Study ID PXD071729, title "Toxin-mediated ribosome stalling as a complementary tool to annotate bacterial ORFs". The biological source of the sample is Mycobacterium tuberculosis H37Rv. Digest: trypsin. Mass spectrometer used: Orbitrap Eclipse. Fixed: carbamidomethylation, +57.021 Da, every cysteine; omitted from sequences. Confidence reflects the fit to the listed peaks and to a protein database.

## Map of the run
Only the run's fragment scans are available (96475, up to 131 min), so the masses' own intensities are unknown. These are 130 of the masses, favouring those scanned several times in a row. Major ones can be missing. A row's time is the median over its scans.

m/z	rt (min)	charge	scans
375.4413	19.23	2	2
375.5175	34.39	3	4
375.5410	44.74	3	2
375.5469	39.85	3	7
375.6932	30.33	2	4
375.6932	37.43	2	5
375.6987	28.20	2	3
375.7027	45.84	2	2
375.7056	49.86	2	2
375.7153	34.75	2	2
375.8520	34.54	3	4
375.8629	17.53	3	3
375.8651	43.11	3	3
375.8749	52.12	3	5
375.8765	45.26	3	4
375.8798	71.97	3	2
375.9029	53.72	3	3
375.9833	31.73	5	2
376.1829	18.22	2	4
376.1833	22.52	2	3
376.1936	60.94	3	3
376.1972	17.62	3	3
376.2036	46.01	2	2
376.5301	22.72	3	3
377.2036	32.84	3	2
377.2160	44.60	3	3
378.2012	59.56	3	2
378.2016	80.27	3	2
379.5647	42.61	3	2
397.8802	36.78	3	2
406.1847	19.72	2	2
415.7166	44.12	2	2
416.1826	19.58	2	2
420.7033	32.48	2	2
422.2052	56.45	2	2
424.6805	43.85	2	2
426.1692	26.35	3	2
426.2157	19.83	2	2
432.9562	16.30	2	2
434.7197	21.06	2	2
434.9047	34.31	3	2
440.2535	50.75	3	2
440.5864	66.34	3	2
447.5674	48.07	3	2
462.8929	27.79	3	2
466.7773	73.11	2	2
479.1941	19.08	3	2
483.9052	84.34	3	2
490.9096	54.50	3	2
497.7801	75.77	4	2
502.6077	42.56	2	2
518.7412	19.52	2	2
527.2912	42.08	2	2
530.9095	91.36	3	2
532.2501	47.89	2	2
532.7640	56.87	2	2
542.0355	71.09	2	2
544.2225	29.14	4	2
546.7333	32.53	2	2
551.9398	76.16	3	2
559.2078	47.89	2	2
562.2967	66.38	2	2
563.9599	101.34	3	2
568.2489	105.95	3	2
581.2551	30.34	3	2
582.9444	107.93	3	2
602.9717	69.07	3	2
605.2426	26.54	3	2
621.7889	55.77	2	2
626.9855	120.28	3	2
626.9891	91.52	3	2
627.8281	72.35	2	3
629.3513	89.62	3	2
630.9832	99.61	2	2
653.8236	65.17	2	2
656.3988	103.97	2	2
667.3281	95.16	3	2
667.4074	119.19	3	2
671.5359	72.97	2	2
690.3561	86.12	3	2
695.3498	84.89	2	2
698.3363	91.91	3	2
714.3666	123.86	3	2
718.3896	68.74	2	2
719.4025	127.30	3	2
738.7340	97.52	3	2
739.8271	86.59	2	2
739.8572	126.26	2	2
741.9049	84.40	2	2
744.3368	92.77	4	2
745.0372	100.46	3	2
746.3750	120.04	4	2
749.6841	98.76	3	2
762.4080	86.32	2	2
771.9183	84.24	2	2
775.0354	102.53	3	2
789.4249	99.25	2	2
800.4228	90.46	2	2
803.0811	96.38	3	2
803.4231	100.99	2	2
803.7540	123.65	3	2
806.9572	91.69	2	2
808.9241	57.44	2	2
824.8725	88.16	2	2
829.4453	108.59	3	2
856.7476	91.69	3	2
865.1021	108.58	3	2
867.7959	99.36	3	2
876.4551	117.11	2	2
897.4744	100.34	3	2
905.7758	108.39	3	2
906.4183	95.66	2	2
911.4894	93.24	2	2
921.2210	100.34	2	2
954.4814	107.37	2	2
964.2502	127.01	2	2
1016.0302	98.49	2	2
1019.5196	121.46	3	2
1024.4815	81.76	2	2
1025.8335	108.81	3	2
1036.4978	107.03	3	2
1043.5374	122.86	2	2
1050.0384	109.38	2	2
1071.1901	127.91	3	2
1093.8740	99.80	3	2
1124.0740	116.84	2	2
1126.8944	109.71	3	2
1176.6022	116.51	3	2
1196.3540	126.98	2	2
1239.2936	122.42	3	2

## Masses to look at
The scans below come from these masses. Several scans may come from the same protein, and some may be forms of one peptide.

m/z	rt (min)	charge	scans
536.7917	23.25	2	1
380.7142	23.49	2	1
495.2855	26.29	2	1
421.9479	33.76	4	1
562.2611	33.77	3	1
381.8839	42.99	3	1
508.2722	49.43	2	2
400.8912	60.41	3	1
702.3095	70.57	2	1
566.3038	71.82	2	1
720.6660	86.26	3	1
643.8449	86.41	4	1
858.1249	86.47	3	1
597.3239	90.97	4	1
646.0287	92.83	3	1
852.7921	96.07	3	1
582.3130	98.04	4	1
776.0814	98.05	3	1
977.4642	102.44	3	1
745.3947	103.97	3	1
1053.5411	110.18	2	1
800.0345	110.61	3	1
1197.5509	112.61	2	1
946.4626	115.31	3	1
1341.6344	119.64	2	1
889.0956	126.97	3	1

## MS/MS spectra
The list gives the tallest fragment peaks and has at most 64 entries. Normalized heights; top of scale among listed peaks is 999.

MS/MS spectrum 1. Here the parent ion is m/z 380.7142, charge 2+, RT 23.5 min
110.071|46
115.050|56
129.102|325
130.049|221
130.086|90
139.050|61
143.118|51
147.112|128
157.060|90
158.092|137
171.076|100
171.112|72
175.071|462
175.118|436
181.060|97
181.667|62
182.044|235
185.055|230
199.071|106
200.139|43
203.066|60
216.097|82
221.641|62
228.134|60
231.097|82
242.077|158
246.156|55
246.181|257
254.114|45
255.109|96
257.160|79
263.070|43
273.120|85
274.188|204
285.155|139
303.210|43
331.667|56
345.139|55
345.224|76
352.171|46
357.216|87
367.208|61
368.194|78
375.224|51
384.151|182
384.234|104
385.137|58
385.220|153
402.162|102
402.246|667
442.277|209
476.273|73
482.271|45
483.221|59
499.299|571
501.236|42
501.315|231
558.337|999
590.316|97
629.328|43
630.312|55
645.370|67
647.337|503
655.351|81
Peptide matches:
- LGNTEVK	near certain
Fragment annotation:
129.10: y1-H2O
130.09: y1-NH3
143.12: a2
147.11: y1
171.11: b2
246.18: y2
257.16: a3
285.16: b3
357.22: y3-H2O
368.19: b4-H2O
375.22: y3
476.27: y4
590.32: y5
629.33: y6-H2O
630.31: y6-NH3
647.34: y6
Probable second peptide in the scan: DSGVQVR [z=2] - y1 175.12, b2 203.07, y2 274.19, y3 402.25, y4 501.32, y5 558.34, y6 645.37

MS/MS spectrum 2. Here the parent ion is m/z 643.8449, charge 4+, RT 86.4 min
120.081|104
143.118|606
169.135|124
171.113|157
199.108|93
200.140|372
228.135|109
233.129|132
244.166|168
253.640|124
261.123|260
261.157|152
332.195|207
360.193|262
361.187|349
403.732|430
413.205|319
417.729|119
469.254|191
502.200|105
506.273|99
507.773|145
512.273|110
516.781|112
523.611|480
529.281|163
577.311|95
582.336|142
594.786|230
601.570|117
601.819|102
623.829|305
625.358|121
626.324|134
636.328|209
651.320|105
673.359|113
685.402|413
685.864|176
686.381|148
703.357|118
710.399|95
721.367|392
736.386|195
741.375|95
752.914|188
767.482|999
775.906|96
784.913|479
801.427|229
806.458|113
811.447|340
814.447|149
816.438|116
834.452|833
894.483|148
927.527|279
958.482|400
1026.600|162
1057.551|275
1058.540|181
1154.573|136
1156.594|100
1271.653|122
Peptide matches:
- GIPVATHASGIPTVDVVM[+15.9949]TQLHAGGK	near certain
Fragment annotation:
143.12: a2
171.11: b2
199.11: int(PT)
261.16: y3
332.20: y4
413.21: int(PTVD)
417.73: b9^2+
469.25: y5
506.27: int(PVATH)
512.27: int(PTVDV)
523.61: y15^3+
529.28: y10^2+
577.31: int(PVATHA)
582.34: y6
636.33: y12^2+
685.86: y13^2+
710.40: y7
736.39: y14^2+
752.91: y15-CH4SO^2+
775.91: y15-H2O^2+
784.91: y15^2+
801.43: y24^3+
806.46: a9
811.45: y8
816.44: b9-H2O
834.45: b9
894.48: y9-CH4SO
958.48: y9
1057.55: y10
1271.65: y12

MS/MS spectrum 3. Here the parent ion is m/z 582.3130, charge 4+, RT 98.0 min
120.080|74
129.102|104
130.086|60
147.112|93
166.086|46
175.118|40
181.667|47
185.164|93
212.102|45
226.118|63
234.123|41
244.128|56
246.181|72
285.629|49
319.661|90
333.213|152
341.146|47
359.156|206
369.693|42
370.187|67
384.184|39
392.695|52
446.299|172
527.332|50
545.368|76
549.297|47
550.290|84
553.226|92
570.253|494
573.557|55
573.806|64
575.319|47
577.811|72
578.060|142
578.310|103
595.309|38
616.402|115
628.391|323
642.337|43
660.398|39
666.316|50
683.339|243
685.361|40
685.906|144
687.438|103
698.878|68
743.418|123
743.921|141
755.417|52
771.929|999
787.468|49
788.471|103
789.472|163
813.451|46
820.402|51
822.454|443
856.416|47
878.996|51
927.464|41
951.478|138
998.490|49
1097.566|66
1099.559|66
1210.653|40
Peptide matches:
- DKDPNLTGDDIREGLAAVISVK	near certain
Fragment annotation:
129.10: y1-H2O
130.09: y1-NH3
147.11: y1
212.10: int(PN)
226.12: b2-H2O
244.13: b2
246.18: y2
285.63: b5^2+
333.21: y3
341.15: b3-H2O
359.16: b3
384.18: b7-NH3^2+
392.70: b7^2+
446.30: y4
545.37: y5
553.23: b5-NH3
570.25: b5
577.81: parent-H2O^4+
578.06: parent-NH3^4+
578.31: parent-NH3^4+ isotope
616.40: y6
628.39: y12^2+
666.32: b6-NH3
683.34: b6
685.91: y13^2+
687.44: y7
743.42: y14^2+
743.92: y14^2+ isotope
771.93: y15^2+
813.45: y16-H2O^2+
820.40: b15^2+
822.45: y16^2+
879.00: y17^2+

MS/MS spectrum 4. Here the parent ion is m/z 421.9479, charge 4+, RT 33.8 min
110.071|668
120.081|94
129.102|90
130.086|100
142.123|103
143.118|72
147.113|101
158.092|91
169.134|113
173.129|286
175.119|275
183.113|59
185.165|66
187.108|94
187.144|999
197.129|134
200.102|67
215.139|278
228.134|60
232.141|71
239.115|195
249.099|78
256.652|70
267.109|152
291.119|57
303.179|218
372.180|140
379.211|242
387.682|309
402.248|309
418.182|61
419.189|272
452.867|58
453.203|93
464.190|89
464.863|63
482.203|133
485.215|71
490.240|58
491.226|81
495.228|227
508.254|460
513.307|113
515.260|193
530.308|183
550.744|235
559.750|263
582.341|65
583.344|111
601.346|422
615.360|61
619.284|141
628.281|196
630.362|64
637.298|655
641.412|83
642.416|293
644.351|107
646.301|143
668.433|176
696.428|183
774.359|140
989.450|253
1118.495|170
Peptide matches:
- TINTHEGGTHEEGFR	near certain
Fragment annotation:
110.07: imm(H)
120.08: imm(F)
158.09: y1-NH3
175.12: y1
187.14: a2
197.13: b2-H2O
215.14: b2
228.13: int(IN)
239.12: int(TH)
249.10: int(HE-H2O)
267.11: int(HE)
379.21: y3
387.68: y6^2+
419.19: y11^3+
452.87: y12^3+
453.20: y12^3+ isotope
482.20: int(NTHE)
490.24: y4-H2O
491.23: y4-NH3
495.23: y9^2+
508.25: y4
550.74: y10-H2O^2+
559.75: y10^2+
619.28: y5-H2O
628.28: y11^2+
637.30: y5
774.36: y6
989.45: y9
1118.50: y10

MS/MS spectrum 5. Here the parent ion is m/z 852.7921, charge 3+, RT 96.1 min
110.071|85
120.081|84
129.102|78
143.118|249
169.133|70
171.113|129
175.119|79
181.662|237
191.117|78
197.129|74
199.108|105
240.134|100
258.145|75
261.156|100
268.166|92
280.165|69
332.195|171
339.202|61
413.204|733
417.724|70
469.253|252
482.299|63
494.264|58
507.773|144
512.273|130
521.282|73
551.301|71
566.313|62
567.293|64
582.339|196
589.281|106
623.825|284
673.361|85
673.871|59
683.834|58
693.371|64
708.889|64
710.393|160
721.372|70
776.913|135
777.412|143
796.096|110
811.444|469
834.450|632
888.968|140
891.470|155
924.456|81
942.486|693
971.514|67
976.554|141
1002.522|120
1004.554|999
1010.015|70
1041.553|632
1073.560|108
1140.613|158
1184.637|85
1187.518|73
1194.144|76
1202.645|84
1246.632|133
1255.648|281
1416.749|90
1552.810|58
Against scan 2, this peptide measures about 16.00 Da lighter. Recurring here: scan 2's b9, b9^2+, y3, y4, y5, y6, y7 and y8. Moved by the same mass, divided by the ion's charge: scan 2's y9 to 942.49, y10 to 1041.55, y10^2+ to 521.28, y12 to 1255.65, y15^2+ to 776.91.
Peptide matches:
- GIPVATHASGIPTVDVVMTQLHAGGK	near certain
Fragment annotation:
110.07: imm(H)
129.10: y1-H2O
143.12: a2
169.13: int(PV-CO)
171.11: b2
197.13: int(PV)
199.11: int(PT)
240.13: int(SGI-H2O)
258.15: int(SGI)
261.16: y3
268.17: b3
332.20: y4
413.20: int(PTVD)
417.72: b9^2+
469.25: y5
512.27: y10-H2O^2+
521.28: y10^2+
551.30: b12^2+
582.34: y6
693.37: y7-NH3
710.39: y7
776.91: y15^2+
777.41: y15^2+ isotope
796.10: y24^3+
811.44: y8
834.45: b9
891.47: b10
942.49: y9
976.55: a11
1004.55: b11
1041.55: y10
1140.61: y11
1184.64: b13-H2O
1202.65: b13
1255.65: y12
1416.75: b15
1552.81: y15

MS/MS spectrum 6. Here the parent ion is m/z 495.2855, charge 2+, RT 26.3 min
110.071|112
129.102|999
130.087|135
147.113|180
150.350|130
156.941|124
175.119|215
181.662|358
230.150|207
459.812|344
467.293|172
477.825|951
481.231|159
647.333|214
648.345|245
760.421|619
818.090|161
Peptide matches:
- TKLGNTEVK	very likely
Fragment annotation:
129.10: y1-H2O
130.09: y1-NH3
147.11: y1
230.15: b2
647.33: y6
760.42: y7

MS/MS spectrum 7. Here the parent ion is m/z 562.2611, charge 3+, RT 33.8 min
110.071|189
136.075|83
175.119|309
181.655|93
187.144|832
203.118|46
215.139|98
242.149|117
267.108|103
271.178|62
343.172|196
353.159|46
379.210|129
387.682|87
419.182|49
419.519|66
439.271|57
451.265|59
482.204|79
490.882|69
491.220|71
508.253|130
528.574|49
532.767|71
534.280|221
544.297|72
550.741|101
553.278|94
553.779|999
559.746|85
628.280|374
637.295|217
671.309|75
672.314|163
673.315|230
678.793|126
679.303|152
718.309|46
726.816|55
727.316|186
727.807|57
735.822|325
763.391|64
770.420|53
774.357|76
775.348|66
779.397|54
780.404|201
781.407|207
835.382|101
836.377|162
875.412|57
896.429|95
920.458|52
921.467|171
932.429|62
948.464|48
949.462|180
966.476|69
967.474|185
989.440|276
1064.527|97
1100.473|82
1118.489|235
The same neutral mass as scan 4, in a different charge state and at about the same time. Recurring here: that scan's y4, y5, y6, y6^2+, y9, y10, y10^2+ and y11^2+.
Peptide matches:
- TINTHEGGTHEEGFR	near certain
Fragment annotation:
110.07: imm(H)
175.12: y1
187.14: a2
215.14: b2
267.11: int(HE)
353.16: int(NTH)
379.21: y3
387.68: y6^2+
482.20: int(NTHE)
490.88: y13^3+
491.22: y4-NH3
508.25: y4
550.74: y10-H2O^2+
559.75: y10^2+
628.28: y11^2+
637.30: y5
678.79: y12^2+
679.30: b6-NH3
726.82: y13-H2O^2+
727.32: y13-NH3^2+
735.82: y13^2+
774.36: y6
875.41: y7
932.43: y8
989.44: y9
1100.47: y10-H2O
1118.49: y10

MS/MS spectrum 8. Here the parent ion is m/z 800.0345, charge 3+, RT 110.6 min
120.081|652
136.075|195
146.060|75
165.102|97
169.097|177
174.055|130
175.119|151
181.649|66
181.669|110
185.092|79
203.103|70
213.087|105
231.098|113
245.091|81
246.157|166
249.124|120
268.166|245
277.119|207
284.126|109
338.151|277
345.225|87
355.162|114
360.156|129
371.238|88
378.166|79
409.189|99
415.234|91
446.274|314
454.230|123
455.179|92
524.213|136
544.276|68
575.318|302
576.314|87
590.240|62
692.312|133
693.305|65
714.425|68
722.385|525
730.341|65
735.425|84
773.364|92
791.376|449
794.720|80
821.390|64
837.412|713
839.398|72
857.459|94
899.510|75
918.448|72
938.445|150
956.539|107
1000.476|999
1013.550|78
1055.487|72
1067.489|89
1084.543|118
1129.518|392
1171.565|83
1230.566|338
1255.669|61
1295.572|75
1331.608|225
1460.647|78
Peptide matches:
- FW[+3.9949]ADPAVFETTEYDFETVAR	very likely
Fragment annotation:
120.08: imm(F)
136.08: imm(Y)
169.10: int(PA)
175.12: y1
185.09: int(DP-CO)
203.10: int(TT)
213.09: int(DP)
231.10: int(ET)
246.16: y2
249.12: int(FE-CO)
268.17: int(PAV)
277.12: int(FE)
284.13: int(ADP)
338.15: b2
345.23: y3
355.16: int(ADPA)
360.16: int(FET-H2O)
378.17: int(FET)
409.19: b3
415.23: int(PAVF)
446.27: y4
524.21: b4
544.28: int(PAVFE)
575.32: y5
692.31: b6
722.39: y6
773.36: b7-H2O
791.38: b7
837.41: y7
938.45: b8
1000.48: y8
1067.49: b9
1129.52: y9
1230.57: y10
1331.61: y11
1460.65: y12

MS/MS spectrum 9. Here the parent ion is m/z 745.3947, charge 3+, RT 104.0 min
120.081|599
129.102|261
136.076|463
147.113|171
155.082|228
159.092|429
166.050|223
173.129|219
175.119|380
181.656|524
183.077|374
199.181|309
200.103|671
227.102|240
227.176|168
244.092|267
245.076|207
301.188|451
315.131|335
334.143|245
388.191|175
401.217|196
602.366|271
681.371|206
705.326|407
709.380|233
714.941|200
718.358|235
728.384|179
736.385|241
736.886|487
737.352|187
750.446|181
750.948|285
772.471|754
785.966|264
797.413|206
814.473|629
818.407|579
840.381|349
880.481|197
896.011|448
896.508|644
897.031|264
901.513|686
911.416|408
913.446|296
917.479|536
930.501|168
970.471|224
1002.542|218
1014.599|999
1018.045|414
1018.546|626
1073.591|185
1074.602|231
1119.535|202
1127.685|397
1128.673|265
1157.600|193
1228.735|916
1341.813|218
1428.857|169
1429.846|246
Peptide matches:
- AQDEYGAASITILEGLEAVRK	near certain
Fragment annotation:
129.10: y1-H2O
136.08: imm(Y)
147.11: y1
183.08: b2-NH3
200.10: b2
315.13: b3
602.37: y5
750.45: y14^2+
750.95: y14^2+ isotope
772.47: y7
785.97: y15^2+
814.47: y16^2+
896.01: y17^2+
896.51: y17^2+ isotope
901.51: y8
1014.60: y9
1018.05: y19^2+
1018.55: y19^2+ isotope
1127.69: y10
1228.74: y11
1341.81: y12
1428.86: y13

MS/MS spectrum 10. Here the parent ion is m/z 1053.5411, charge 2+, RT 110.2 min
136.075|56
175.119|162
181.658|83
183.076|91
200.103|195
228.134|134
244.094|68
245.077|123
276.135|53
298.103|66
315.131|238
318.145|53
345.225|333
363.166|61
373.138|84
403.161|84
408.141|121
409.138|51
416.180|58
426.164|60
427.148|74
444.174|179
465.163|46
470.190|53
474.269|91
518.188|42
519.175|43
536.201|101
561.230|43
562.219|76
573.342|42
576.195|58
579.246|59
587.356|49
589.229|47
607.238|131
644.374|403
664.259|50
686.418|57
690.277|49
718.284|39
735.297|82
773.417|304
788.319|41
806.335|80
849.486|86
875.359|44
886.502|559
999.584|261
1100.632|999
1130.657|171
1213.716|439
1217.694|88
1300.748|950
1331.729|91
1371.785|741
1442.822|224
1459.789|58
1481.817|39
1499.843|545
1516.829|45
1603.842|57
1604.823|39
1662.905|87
Relative to scan 9, the neutral mass is about 128.09 Da lighter. Recurring here: that scan's b2 and b3. Moved by the same mass: that scan's y5 to 474.27 (y4 here), y7 to 644.37 (y6 here), y8 to 773.42 (y7 here), y9 to 886.50 (y8 here), y10 to 999.58 (y9 here).
Peptide matches:
- AQDEYGAASITILEGLEAVR	near certain
Fragment annotation:
136.08: imm(Y)
175.12: y1
183.08: b2-NH3
200.10: b2
244.09: int(QD)
245.08: int(DE)
298.10: b3-NH3
315.13: b3
345.23: y3
363.17: int(YGAA)
373.14: int(QDE)
408.14: int(DEY)
416.18: a4
426.16: b4-H2O
427.15: b4-NH3
444.17: b4
465.16: int(DEYG)
474.27: y4
536.20: int(QDEY)
579.25: a5
587.36: y5
589.23: b5-H2O
607.24: b5
644.37: y6
664.26: b6
735.30: b7
773.42: y7
788.32: b8-H2O
806.34: b8
875.36: b9-H2O
886.50: y8
999.58: y9
1100.63: y10
1213.72: y11
1300.75: y12
1371.79: y13
1442.82: y14
1499.84: y15
1662.91: y16
Probable second peptide in the scan: VQFQSGGANSPALYLLDGLR [z=2] - b2 228.13, y6 686.42, y7 849.49, y10 1130.66, y11 1217.69, y12 1331.73, y14 1459.79, y16 1603.84

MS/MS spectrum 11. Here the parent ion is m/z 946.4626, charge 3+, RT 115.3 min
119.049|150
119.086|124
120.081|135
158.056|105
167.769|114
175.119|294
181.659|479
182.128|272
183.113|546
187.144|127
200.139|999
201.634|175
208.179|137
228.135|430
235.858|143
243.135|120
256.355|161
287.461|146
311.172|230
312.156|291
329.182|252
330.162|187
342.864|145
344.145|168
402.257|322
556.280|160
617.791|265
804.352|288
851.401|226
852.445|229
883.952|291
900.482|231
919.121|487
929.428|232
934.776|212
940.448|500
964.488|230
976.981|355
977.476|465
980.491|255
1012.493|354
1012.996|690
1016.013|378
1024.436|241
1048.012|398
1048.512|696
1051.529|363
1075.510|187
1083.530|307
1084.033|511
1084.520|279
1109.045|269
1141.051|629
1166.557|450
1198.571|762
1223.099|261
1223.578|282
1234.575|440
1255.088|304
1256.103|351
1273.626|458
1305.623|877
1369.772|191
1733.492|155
Peptide matches:
- QVTLDDAAAADELFSILM[+15.9949]GEDVDARR	very likely
Fragment annotation:
120.08: imm(F)
175.12: y1
200.14: a2
201.63: y3^2+
228.14: b2
243.14: int(EL)
311.17: b3-H2O
312.16: b3-NH3
329.18: b3
344.15: int(LDD)
402.26: y3
883.95: y15^2+
940.45: parent-H2O^3+
976.98: y17^2+
977.48: y17^2+ isotope
980.49: y18-CH4SO^2+
1012.49: y18^2+
1013.00: y18^2+ isotope
1016.01: y19-CH4SO^2+
1048.01: y19^2+
1048.51: y19^2+ isotope
1051.53: y20-CH4SO^2+
1083.53: y20^2+
1084.03: y20^2+ isotope
1109.05: y21-CH4SO^2+
1141.05: y21^2+
1223.10: y23-CH4SO^2+
1255.09: y23^2+
1273.63: y11-NH3
1305.62: y24^2+

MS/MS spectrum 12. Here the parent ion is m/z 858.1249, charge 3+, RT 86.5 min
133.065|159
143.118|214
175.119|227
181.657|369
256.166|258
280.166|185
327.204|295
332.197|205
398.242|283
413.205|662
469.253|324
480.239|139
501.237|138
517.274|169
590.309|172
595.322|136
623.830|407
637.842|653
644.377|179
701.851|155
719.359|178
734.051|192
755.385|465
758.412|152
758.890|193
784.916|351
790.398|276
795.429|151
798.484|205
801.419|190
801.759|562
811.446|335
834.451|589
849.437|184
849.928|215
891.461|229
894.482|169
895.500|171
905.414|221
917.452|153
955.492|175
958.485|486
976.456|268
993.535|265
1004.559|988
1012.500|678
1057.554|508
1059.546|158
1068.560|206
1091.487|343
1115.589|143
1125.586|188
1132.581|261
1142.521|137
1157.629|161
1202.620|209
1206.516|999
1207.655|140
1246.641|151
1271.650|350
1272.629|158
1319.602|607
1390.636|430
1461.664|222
The same neutral mass as scan 2, in a different charge state and at about the same time. Recurring here: scan 2's b9, y4, y5, y8, y9, y10, y12 and y15^2+.
Peptide matches:
- GIPVATHASGIPTVDVVM[+15.9949]TQLHAGGK	very likely
Fragment annotation:
143.12: a2
332.20: y4
413.21: int(PTVD)
469.25: y5
758.41: b16^2+
784.92: y15^2+
811.45: y8
834.45: b9
894.48: y9-CH4SO
958.49: y9
1004.56: b11
1057.55: y10
1059.55: y21-NH3^2+
1207.66: y12-CH4SO
1271.65: y12

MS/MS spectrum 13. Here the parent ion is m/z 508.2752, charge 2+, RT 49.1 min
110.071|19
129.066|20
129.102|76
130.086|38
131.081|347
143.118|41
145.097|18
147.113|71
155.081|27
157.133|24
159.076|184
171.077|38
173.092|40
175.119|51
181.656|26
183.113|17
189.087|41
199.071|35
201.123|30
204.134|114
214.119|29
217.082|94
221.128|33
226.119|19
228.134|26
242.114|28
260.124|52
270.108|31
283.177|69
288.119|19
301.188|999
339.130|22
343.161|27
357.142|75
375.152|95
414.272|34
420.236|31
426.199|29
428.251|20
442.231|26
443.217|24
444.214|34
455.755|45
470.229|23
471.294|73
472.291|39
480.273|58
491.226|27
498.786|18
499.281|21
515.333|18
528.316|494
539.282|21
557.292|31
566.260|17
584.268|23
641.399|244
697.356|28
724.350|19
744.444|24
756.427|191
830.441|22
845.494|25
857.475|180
Peptide matches:
- SATDIGGLPGK	toss-up
- SATDLGGLPGK	toss-up
Leucine and isoleucine cannot be told apart here.
Fragment annotation under the best match:
129.10: y1-H2O
130.09: y1-NH3
131.08: a2
145.10: int(AT-CO)
147.11: y1
155.08: int(PG)
159.08: b2
173.09: int(AT)
189.09: int(TD-CO)
199.07: int(TD-H2O)
204.13: y2
217.08: int(TD)
228.13: int(IGG)
242.11: b3-H2O
260.12: b3
270.11: int(ATD-H2O)
283.18: y3-H2O
288.12: int(ATD)
301.19: y3
343.16: int(DIGG)
357.14: b4-H2O
375.15: b4
414.27: y4
420.24: y9-H2O^2+
455.76: y10-H2O^2+
470.23: b5-H2O
471.29: y5
528.32: y6
584.27: b7-H2O
641.40: y7
697.36: b8-H2O
756.43: y8
857.48: y9

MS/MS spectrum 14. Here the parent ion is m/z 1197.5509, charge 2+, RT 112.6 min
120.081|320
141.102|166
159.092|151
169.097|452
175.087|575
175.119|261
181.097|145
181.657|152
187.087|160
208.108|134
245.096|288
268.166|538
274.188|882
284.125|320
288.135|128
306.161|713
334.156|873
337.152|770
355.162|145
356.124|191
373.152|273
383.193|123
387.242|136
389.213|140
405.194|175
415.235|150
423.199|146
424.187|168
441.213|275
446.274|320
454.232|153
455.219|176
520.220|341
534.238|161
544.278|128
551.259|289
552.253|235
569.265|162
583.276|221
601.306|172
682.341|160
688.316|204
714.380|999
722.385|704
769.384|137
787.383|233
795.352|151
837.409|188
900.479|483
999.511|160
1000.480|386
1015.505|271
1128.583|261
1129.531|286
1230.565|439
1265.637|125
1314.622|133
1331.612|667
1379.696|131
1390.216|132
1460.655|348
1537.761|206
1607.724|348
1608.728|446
Against scan 8, this peptide measures about 3.99 Da lighter. Shared peaks include scan 8's y4, y6, y7, y8, y9, y10, y11 and y12. Shifted by that mass: that scan's b2 to 334.16, b3 to 405.19, b4 to 520.22, b6 to 688.32, b7 to 787.38.
Peptide matches:
- FWADPAVFETTEYDFETVAR	near certain
Fragment annotation:
120.08: imm(F)
159.09: imm(W)
175.12: y1
268.17: int(PAV)
284.13: int(ADP)
306.16: a2
334.16: b2
355.16: int(ADPA)
373.15: int(WAD)
383.19: int(DPAV)
405.19: b3
415.24: int(PAVF)
446.27: y4
520.22: b4
544.28: int(PAVFE)
688.32: b6
722.39: y6
787.38: b7
795.35: y13-H2O^2+
837.41: y7
1000.48: y8
1129.53: y9
1230.57: y10
1331.61: y11
1460.66: y12
1607.72: y13
1608.73: y13 isotope
Probable second peptide in the scan: QPQSQPM[+15.9949]PVEEQVVSIFLGTGGHLDSVPVEDVR [z=3] - y2 274.19, y3 389.21, b4 441.21, b5 569.27, y6 714.38, y8 900.48, y9 1015.51, y13 1379.70, y15 1537.76

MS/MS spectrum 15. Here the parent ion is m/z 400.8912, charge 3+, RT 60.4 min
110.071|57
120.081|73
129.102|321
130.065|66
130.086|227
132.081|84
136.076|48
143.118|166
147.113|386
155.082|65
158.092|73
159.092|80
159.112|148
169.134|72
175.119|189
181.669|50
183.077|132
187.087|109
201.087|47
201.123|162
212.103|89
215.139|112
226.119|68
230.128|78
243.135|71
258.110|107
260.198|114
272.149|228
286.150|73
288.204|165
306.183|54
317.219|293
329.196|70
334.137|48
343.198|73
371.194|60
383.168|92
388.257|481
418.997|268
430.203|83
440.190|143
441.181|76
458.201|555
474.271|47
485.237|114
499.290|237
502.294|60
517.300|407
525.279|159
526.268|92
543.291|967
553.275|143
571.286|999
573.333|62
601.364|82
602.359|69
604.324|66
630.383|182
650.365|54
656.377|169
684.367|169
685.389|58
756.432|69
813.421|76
Peptide matches:
- ERDGLLEAGLK	near certain
Fragment annotation:
129.10: y1-H2O
130.09: y1-NH3
147.11: y1
159.11: y3^2+
183.08: int(EA-H2O)
201.09: int(EA)
215.14: int(LE-CO)
243.14: int(LE)
258.11: int(EAG)
260.20: y2
286.15: b2
317.22: y3
371.19: int(LEAG)
383.17: b3-H2O
388.26: y4
430.20: a4
440.19: b4-H2O
458.20: b4
499.29: y5-H2O
517.30: y5
543.29: a5
553.28: b5-H2O
571.29: b5
630.38: y6
656.38: a6
684.37: b6
813.42: b7

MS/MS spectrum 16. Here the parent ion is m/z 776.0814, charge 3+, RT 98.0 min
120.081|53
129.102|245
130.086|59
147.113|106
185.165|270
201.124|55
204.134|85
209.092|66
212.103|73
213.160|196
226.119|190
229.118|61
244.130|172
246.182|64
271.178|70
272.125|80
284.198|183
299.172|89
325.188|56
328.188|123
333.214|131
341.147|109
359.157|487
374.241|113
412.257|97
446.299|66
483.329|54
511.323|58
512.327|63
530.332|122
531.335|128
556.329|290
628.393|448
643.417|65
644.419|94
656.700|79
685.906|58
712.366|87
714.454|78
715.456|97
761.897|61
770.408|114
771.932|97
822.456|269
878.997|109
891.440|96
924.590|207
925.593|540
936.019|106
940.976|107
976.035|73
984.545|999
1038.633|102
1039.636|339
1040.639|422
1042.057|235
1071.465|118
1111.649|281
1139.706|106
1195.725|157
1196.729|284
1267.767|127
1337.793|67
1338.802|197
The same neutral mass as scan 3, in a different charge state and at about the same time. The peaks in common include that scan's y2, y3, y4, y12^2+, y13^2+, y15^2+, y16^2+ and y17^2+.
Peptide matches:
- DKDPNLTGDDIREGLAAVISVK	near certain
Fragment annotation:
129.10: y1-H2O
130.09: y1-NH3
147.11: y1
201.12: int(IS)
212.10: int(PN)
226.12: b2-H2O
229.12: int(DI)
244.13: b2
246.18: y2
325.19: int(PNL)
333.21: y3
341.15: b3-H2O
359.16: b3
446.30: y4
628.39: y12^2+
656.70: y19^3+
685.91: y13^2+
770.41: parent-NH3^3+
771.93: y15^2+
822.46: y16^2+
879.00: y17^2+
891.44: b17^2+
936.02: y18^2+
940.98: b18^2+
976.04: y19-NH3^2+
984.55: y19^2+
1042.06: y20^2+
1071.47: b10
Probable second peptide in the scan: LVAAGVNPIALGVGIGK [z=2] - y2 204.13, b2 213.16, b3 284.20, y4 374.24, b5 412.26, b6 511.32, y6 530.33, y7 643.42, y8 714.45, y10 924.59, y11 1038.63

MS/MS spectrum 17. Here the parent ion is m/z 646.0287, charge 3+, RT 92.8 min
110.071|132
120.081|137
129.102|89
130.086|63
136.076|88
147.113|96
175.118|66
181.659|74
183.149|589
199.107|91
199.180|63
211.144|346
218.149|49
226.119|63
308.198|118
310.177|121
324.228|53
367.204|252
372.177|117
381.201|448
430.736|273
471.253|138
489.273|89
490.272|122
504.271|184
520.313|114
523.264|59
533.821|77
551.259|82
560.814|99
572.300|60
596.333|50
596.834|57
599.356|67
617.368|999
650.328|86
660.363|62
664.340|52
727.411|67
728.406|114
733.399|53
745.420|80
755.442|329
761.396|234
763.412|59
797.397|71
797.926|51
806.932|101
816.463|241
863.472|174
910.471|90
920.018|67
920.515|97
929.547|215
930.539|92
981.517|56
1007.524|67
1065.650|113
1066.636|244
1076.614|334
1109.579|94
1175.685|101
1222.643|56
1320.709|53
Peptide matches:
- PLIENGHVFLAQPPLYK	near certain
Fragment annotation:
110.07: imm(H)
120.08: imm(F)
129.10: y1-H2O
130.09: y1-NH3
136.08: imm(Y)
147.11: y1
183.15: a2
211.14: b2
226.12: int(QP)
308.20: int(PPL)
310.18: y2
324.23: b3
381.20: b7^2+
430.74: b8^2+
504.27: b9^2+
520.31: y4
560.81: b10^2+
596.33: b11^2+
596.83: b11^2+ isotope
617.37: y5
660.36: b12^2+
728.41: y6-NH3
733.40: a7
745.42: y6
761.40: b7
797.93: y14-H2O^2+
806.93: y14^2+
816.46: y7
863.47: y15^2+
920.02: y16^2+
920.52: y16^2+ isotope
929.55: y8
1007.52: b9
1076.61: y9
1175.69: y10

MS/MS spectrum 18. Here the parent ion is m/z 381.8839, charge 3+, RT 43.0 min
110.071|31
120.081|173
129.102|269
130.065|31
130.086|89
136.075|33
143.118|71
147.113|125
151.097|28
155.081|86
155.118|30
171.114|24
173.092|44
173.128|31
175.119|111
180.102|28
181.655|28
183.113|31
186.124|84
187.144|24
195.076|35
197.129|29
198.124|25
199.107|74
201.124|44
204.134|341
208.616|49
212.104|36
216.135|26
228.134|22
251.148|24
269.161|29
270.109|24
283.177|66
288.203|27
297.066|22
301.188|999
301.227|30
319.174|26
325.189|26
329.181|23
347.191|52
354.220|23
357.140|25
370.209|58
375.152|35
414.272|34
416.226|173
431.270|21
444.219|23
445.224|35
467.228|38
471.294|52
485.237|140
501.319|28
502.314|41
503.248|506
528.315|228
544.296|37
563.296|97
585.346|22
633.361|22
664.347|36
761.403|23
Peptide matches:
- KSATDIGGLPGK	toss-up
- KSATDLGGLPGK	toss-up
Leucine and isoleucine cannot be told apart here.
Fragment annotation under the best match:
129.10: y1-H2O
130.09: y1-NH3
143.12: int(IG-CO)
147.11: y1
151.10: y3^2+
155.08: int(PG)
171.11: int(IG)
173.09: int(AT)
186.12: y2-H2O
198.12: b2-H2O
199.11: b2-NH3
204.13: y2
216.14: b2
228.13: int(IGG)
269.16: b3-H2O
283.18: y3-H2O
301.19: y3
325.19: int(GGLP)
370.21: b4-H2O
375.15: int(SATD)
414.27: y4
471.29: y5
485.24: b5-H2O
503.25: b5
528.32: y6
Probable second peptide in the scan: VTFPSGR [z=2] - y1 175.12, b2 201.12, y3 319.17, y4 416.23, y5 563.30, y6 664.35

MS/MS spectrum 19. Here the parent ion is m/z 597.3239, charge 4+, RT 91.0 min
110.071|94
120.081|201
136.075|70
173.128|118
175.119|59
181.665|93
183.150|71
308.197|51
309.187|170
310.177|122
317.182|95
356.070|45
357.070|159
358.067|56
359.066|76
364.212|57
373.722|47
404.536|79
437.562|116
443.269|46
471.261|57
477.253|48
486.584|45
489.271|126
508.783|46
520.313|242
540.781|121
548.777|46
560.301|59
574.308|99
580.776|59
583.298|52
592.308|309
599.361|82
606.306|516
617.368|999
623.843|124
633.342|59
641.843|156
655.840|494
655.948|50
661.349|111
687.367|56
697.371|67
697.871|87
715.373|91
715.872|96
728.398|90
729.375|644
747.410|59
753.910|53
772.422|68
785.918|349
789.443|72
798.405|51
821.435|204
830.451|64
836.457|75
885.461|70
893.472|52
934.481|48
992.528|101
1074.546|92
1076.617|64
Against scan 17, this peptide measures about 450.20 Da heavier. The peaks in common include that scan's y2, y4, y5 and y9. Moved by the same mass, divided by the ion's charge: that scan's b2 to 661.35 (b5 here), b7^2+ to 606.31 (b10^2+ here), b8^2+ to 655.84 (b11^2+ here), b9^2+ to 729.38 (b12^2+ here), b10^2+ to 785.92 (b13^2+ here).
Peptide matches:
- FM[+15.9949]RPLIENGHVFLAQPPLYK	near certain
Fragment annotation:
110.07: imm(H)
120.08: imm(F)
136.08: imm(Y)
308.20: int(PPL)
309.19: y5^2+
310.18: y2
404.54: b10^3+
437.56: b11^3+
471.26: int(PPLY)
486.58: b12^3+
520.31: y4
606.31: b10^2+
617.37: y5
655.84: b11^2+
661.35: b5
728.40: y6-NH3
729.38: b12^2+
785.92: b13^2+
821.44: b14^2+
885.46: b15^2+
1074.55: b9
1076.62: y9

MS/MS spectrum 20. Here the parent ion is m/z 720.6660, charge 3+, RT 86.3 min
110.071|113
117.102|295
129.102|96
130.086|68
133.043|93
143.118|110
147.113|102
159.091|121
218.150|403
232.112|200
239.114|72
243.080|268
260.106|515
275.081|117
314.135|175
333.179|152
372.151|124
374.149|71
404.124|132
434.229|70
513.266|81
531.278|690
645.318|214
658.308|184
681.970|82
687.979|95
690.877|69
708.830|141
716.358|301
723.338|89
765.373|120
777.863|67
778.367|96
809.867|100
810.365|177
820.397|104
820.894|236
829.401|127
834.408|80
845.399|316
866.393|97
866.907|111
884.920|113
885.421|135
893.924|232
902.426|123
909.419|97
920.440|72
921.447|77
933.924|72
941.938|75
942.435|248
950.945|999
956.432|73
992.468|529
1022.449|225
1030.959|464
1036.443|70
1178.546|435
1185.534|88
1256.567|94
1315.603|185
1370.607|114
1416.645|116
Peptide matches:
- VCNEQLTHWFEANPTDAK	near certain
Fragment annotation:
110.07: imm(H)
129.10: y1-H2O
130.09: y1-NH3
133.04: imm(C(cam))
147.11: y1
159.09: imm(W)
218.15: y2
232.11: a2
239.11: int(TH)
260.11: b2
275.08: int(CN)
314.14: int(PTD)
333.18: y3
372.15: int(NEQ)
374.15: b3
404.12: int(CNE)
434.23: y4
513.27: y5-H2O
531.28: y5
645.32: y6
708.83: y12^2+
716.36: y7
765.37: y13^2+
820.40: y14-H2O^2+
820.89: y14-NH3^2+
829.40: y14^2+
845.40: y8
884.92: y15-H2O^2+
885.42: y15-H2O^2+ isotope
893.92: y15^2+
941.94: y16-H2O^2+
942.44: y16-NH3^2+
950.95: y16^2+
992.47: y9
1022.45: y17-NH3^2+
1030.96: y17^2+
1178.55: y10
1416.65: y12

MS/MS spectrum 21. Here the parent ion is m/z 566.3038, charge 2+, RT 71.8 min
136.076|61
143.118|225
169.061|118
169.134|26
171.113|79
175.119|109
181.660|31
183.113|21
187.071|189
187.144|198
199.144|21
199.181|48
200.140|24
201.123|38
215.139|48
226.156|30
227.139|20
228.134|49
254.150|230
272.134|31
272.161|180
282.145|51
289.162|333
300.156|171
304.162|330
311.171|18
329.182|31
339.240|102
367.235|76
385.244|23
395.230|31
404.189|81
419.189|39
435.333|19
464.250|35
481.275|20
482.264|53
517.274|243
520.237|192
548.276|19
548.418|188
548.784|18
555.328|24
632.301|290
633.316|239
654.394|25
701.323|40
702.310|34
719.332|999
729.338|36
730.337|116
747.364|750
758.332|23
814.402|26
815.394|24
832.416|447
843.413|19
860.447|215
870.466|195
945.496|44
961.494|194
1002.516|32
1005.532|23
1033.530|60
Peptide matches:
- GLTINLTDER	near certain
Fragment annotation:
143.12: a2
171.11: b2
175.12: y1
187.14: int(LT-CO)
200.14: int(IN-CO)
215.14: int(LT)
228.13: int(IN)
254.15: b3-H2O
272.16: b3
304.16: y2
311.17: int(TIN-H2O)
329.18: int(TIN)
367.24: b4-H2O
385.24: b4
419.19: y3
481.28: b5-H2O
482.26: b5-NH3
520.24: y4
633.32: y5
730.34: y6-NH3
747.36: y6
843.41: y7-NH3
860.45: y7
961.49: y8
Probable second peptide in the scan: EGLLSDIDNR [z=2] - b2 187.07, y2 289.16, b3 300.16, y3 404.19, y4 517.27, y5 632.30, y6 719.33, y7 832.42, y8 945.50, y9 1002.52

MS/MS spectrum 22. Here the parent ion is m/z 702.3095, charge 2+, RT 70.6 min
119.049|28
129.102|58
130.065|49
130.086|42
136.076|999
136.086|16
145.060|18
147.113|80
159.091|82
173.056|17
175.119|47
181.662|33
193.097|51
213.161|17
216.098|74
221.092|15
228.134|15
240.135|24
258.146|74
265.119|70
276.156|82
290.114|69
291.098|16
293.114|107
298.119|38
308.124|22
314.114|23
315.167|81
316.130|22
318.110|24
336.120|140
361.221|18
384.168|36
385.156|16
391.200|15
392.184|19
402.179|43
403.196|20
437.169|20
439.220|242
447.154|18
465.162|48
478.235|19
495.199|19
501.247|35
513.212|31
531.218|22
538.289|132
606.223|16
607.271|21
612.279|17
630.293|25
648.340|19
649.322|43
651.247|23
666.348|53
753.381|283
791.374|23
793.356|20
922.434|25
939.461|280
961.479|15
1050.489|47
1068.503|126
Peptide matches:
- DGYEWSQVYEK	near certain
Fragment annotation:
129.10: y1-H2O
130.09: y1-NH3
136.08: imm(Y)
145.06: a2
147.11: y1
159.09: imm(W)
173.06: b2
193.10: int(GY-CO)
216.10: int(SQ)
221.09: int(GY)
228.13: int(QV)
258.15: y2-H2O
265.12: int(YE-CO)
276.16: y2
293.11: int(YE)
298.12: int(EW-H2O)
308.12: a3
315.17: int(SQV)
316.13: int(EW)
318.11: b3-H2O
336.12: b3
384.17: int(WSQ-H2O)
391.20: int(QVY)
392.18: int(VYE)
402.18: int(WSQ)
437.17: a4
439.22: y3
447.15: b4-H2O
465.16: b4
501.25: int(WSQV)
531.22: int(EWSQ)
538.29: y4
648.34: y5-H2O
649.32: y5-NH3
651.25: b5
666.35: y5
753.38: y6
922.43: y7-NH3
939.46: y7
1050.49: y8-H2O
1068.50: y8

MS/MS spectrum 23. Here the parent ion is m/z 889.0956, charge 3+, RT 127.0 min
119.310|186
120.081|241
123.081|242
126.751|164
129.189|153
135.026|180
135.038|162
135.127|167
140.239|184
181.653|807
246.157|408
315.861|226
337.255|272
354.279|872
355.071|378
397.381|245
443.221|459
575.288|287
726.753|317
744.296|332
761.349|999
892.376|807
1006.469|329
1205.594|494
Peptide matches:
- QVTLDDAAAADELFSILMGEDVDAR	toss-up
Fragment annotation:
120.08: imm(F)
246.16: y2
443.22: y4-NH3
575.29: y5
761.35: y7
892.38: y8
1205.59: y11

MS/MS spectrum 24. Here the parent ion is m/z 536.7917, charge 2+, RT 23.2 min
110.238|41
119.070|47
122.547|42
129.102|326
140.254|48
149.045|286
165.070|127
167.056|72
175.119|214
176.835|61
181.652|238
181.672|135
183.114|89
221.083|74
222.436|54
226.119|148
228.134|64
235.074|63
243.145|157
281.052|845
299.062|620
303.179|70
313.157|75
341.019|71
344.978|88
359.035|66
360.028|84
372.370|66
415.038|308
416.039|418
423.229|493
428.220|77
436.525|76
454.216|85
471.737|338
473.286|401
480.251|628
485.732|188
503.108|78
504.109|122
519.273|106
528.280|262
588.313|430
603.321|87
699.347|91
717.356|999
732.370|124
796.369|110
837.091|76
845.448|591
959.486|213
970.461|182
Peptide matches:
- INKEDGIQR	near certain
Fragment annotation:
175.12: y1
228.13: b2
243.15: int(NK)
303.18: y2
423.23: y7^2+
471.74: y8-NH3^2+
473.29: y4
480.25: y8^2+
528.28: parent-NH3^2+
588.31: y5
699.35: y6-H2O
717.36: y6
845.45: y7
959.49: y8

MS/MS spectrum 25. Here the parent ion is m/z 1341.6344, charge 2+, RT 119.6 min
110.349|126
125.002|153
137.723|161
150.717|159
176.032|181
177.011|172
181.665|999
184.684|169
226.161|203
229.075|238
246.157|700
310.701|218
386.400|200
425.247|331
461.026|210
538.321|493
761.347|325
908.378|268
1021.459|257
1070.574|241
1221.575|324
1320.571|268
Peptide matches:
- QVTLDDAAAADELFSILM[+15.9949]GEDVDAR with an M+1 precursor	toss-up
Fragment annotation:
246.16: y2
425.25: b4-NH3
761.35: y7
908.38: y8
1021.46: y9
1221.58: y11

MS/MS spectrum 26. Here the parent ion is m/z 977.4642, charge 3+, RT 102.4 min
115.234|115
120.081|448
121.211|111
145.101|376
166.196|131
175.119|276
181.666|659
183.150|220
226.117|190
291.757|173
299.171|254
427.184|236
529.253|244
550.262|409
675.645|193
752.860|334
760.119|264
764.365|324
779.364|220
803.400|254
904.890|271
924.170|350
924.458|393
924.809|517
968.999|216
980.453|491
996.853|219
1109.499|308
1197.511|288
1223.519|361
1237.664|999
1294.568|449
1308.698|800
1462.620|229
Peptide matches: not identified

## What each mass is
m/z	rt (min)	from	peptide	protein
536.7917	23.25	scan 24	INKEDGIQR	gyrB
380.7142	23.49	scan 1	LGNTEVK	gyrB
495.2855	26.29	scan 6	TKLGNTEVK	gyrB
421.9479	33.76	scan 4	TINTHEGGTHEEGFR	gyrB
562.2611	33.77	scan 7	TINTHEGGTHEEGFR	gyrB
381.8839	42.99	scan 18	KSATDIGGLPGK (I or L uncertain)	gyrB
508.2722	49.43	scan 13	SATDIGGLPGK (I or L uncertain)	gyrB
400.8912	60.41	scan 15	ERDGLLEAGLK	gyrB
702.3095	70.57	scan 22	DGYEWSQVYEK	gyrB
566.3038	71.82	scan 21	GLTINLTDER	gyrB
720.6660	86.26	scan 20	VCNEQLTHWFEANPTDAK	gyrB
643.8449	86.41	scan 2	GIPVATHASGIPTVDVVM[+15.9949]TQLHAGGK	gyrB
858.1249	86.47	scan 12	GIPVATHASGIPTVDVVM[+15.9949]TQLHAGGK	gyrB
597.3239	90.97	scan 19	FM[+15.9949]RPLIENGHVFLAQPPLYK	gyrB
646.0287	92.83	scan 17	PLIENGHVFLAQPPLYK	gyrB
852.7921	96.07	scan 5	GIPVATHASGIPTVDVVMTQLHAGGK	gyrB
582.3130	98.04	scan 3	DKDPNLTGDDIREGLAAVISVK	gyrB
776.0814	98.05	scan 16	DKDPNLTGDDIREGLAAVISVK	gyrB
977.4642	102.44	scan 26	unknown	-
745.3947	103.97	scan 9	AQDEYGAASITILEGLEAVRK	gyrB
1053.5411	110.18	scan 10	AQDEYGAASITILEGLEAVR	gyrB
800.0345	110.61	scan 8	FW[+3.9949]ADPAVFETTEYDFETVAR	gyrB
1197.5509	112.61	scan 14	FWADPAVFETTEYDFETVAR	gyrB
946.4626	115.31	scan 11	QVTLDDAAAADELFSILM[+15.9949]GEDVDARR	gyrB
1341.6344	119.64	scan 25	QVTLDDAAAADELFSILM[+15.9949]GEDVDAR with an M+1 precursor (uncertain)	gyrB, if the peptide is right
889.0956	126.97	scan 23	QVTLDDAAAADELFSILMGEDVDAR (uncertain)	gyrB, if the peptide is right

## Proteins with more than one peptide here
- Scans 1, 2, 3, 4, 5, 6, 7, 8, 9, 10, 11, 12, 13, 14, 15, 16, 17, 18, 19, 20, 21, 22 and 24: 18 peptides of DNA gyrase subunit B (gyrB, P9WG45). These scans cover residues 8-28, 83-108, 142-152, 173-192, 203-212, 307-321, 340-361, 373-381, 387-404, 430-441, 551-570, 586-596, 601-609 and 635-660 of its 675 residues. Scans 23 and 25 may belong here too.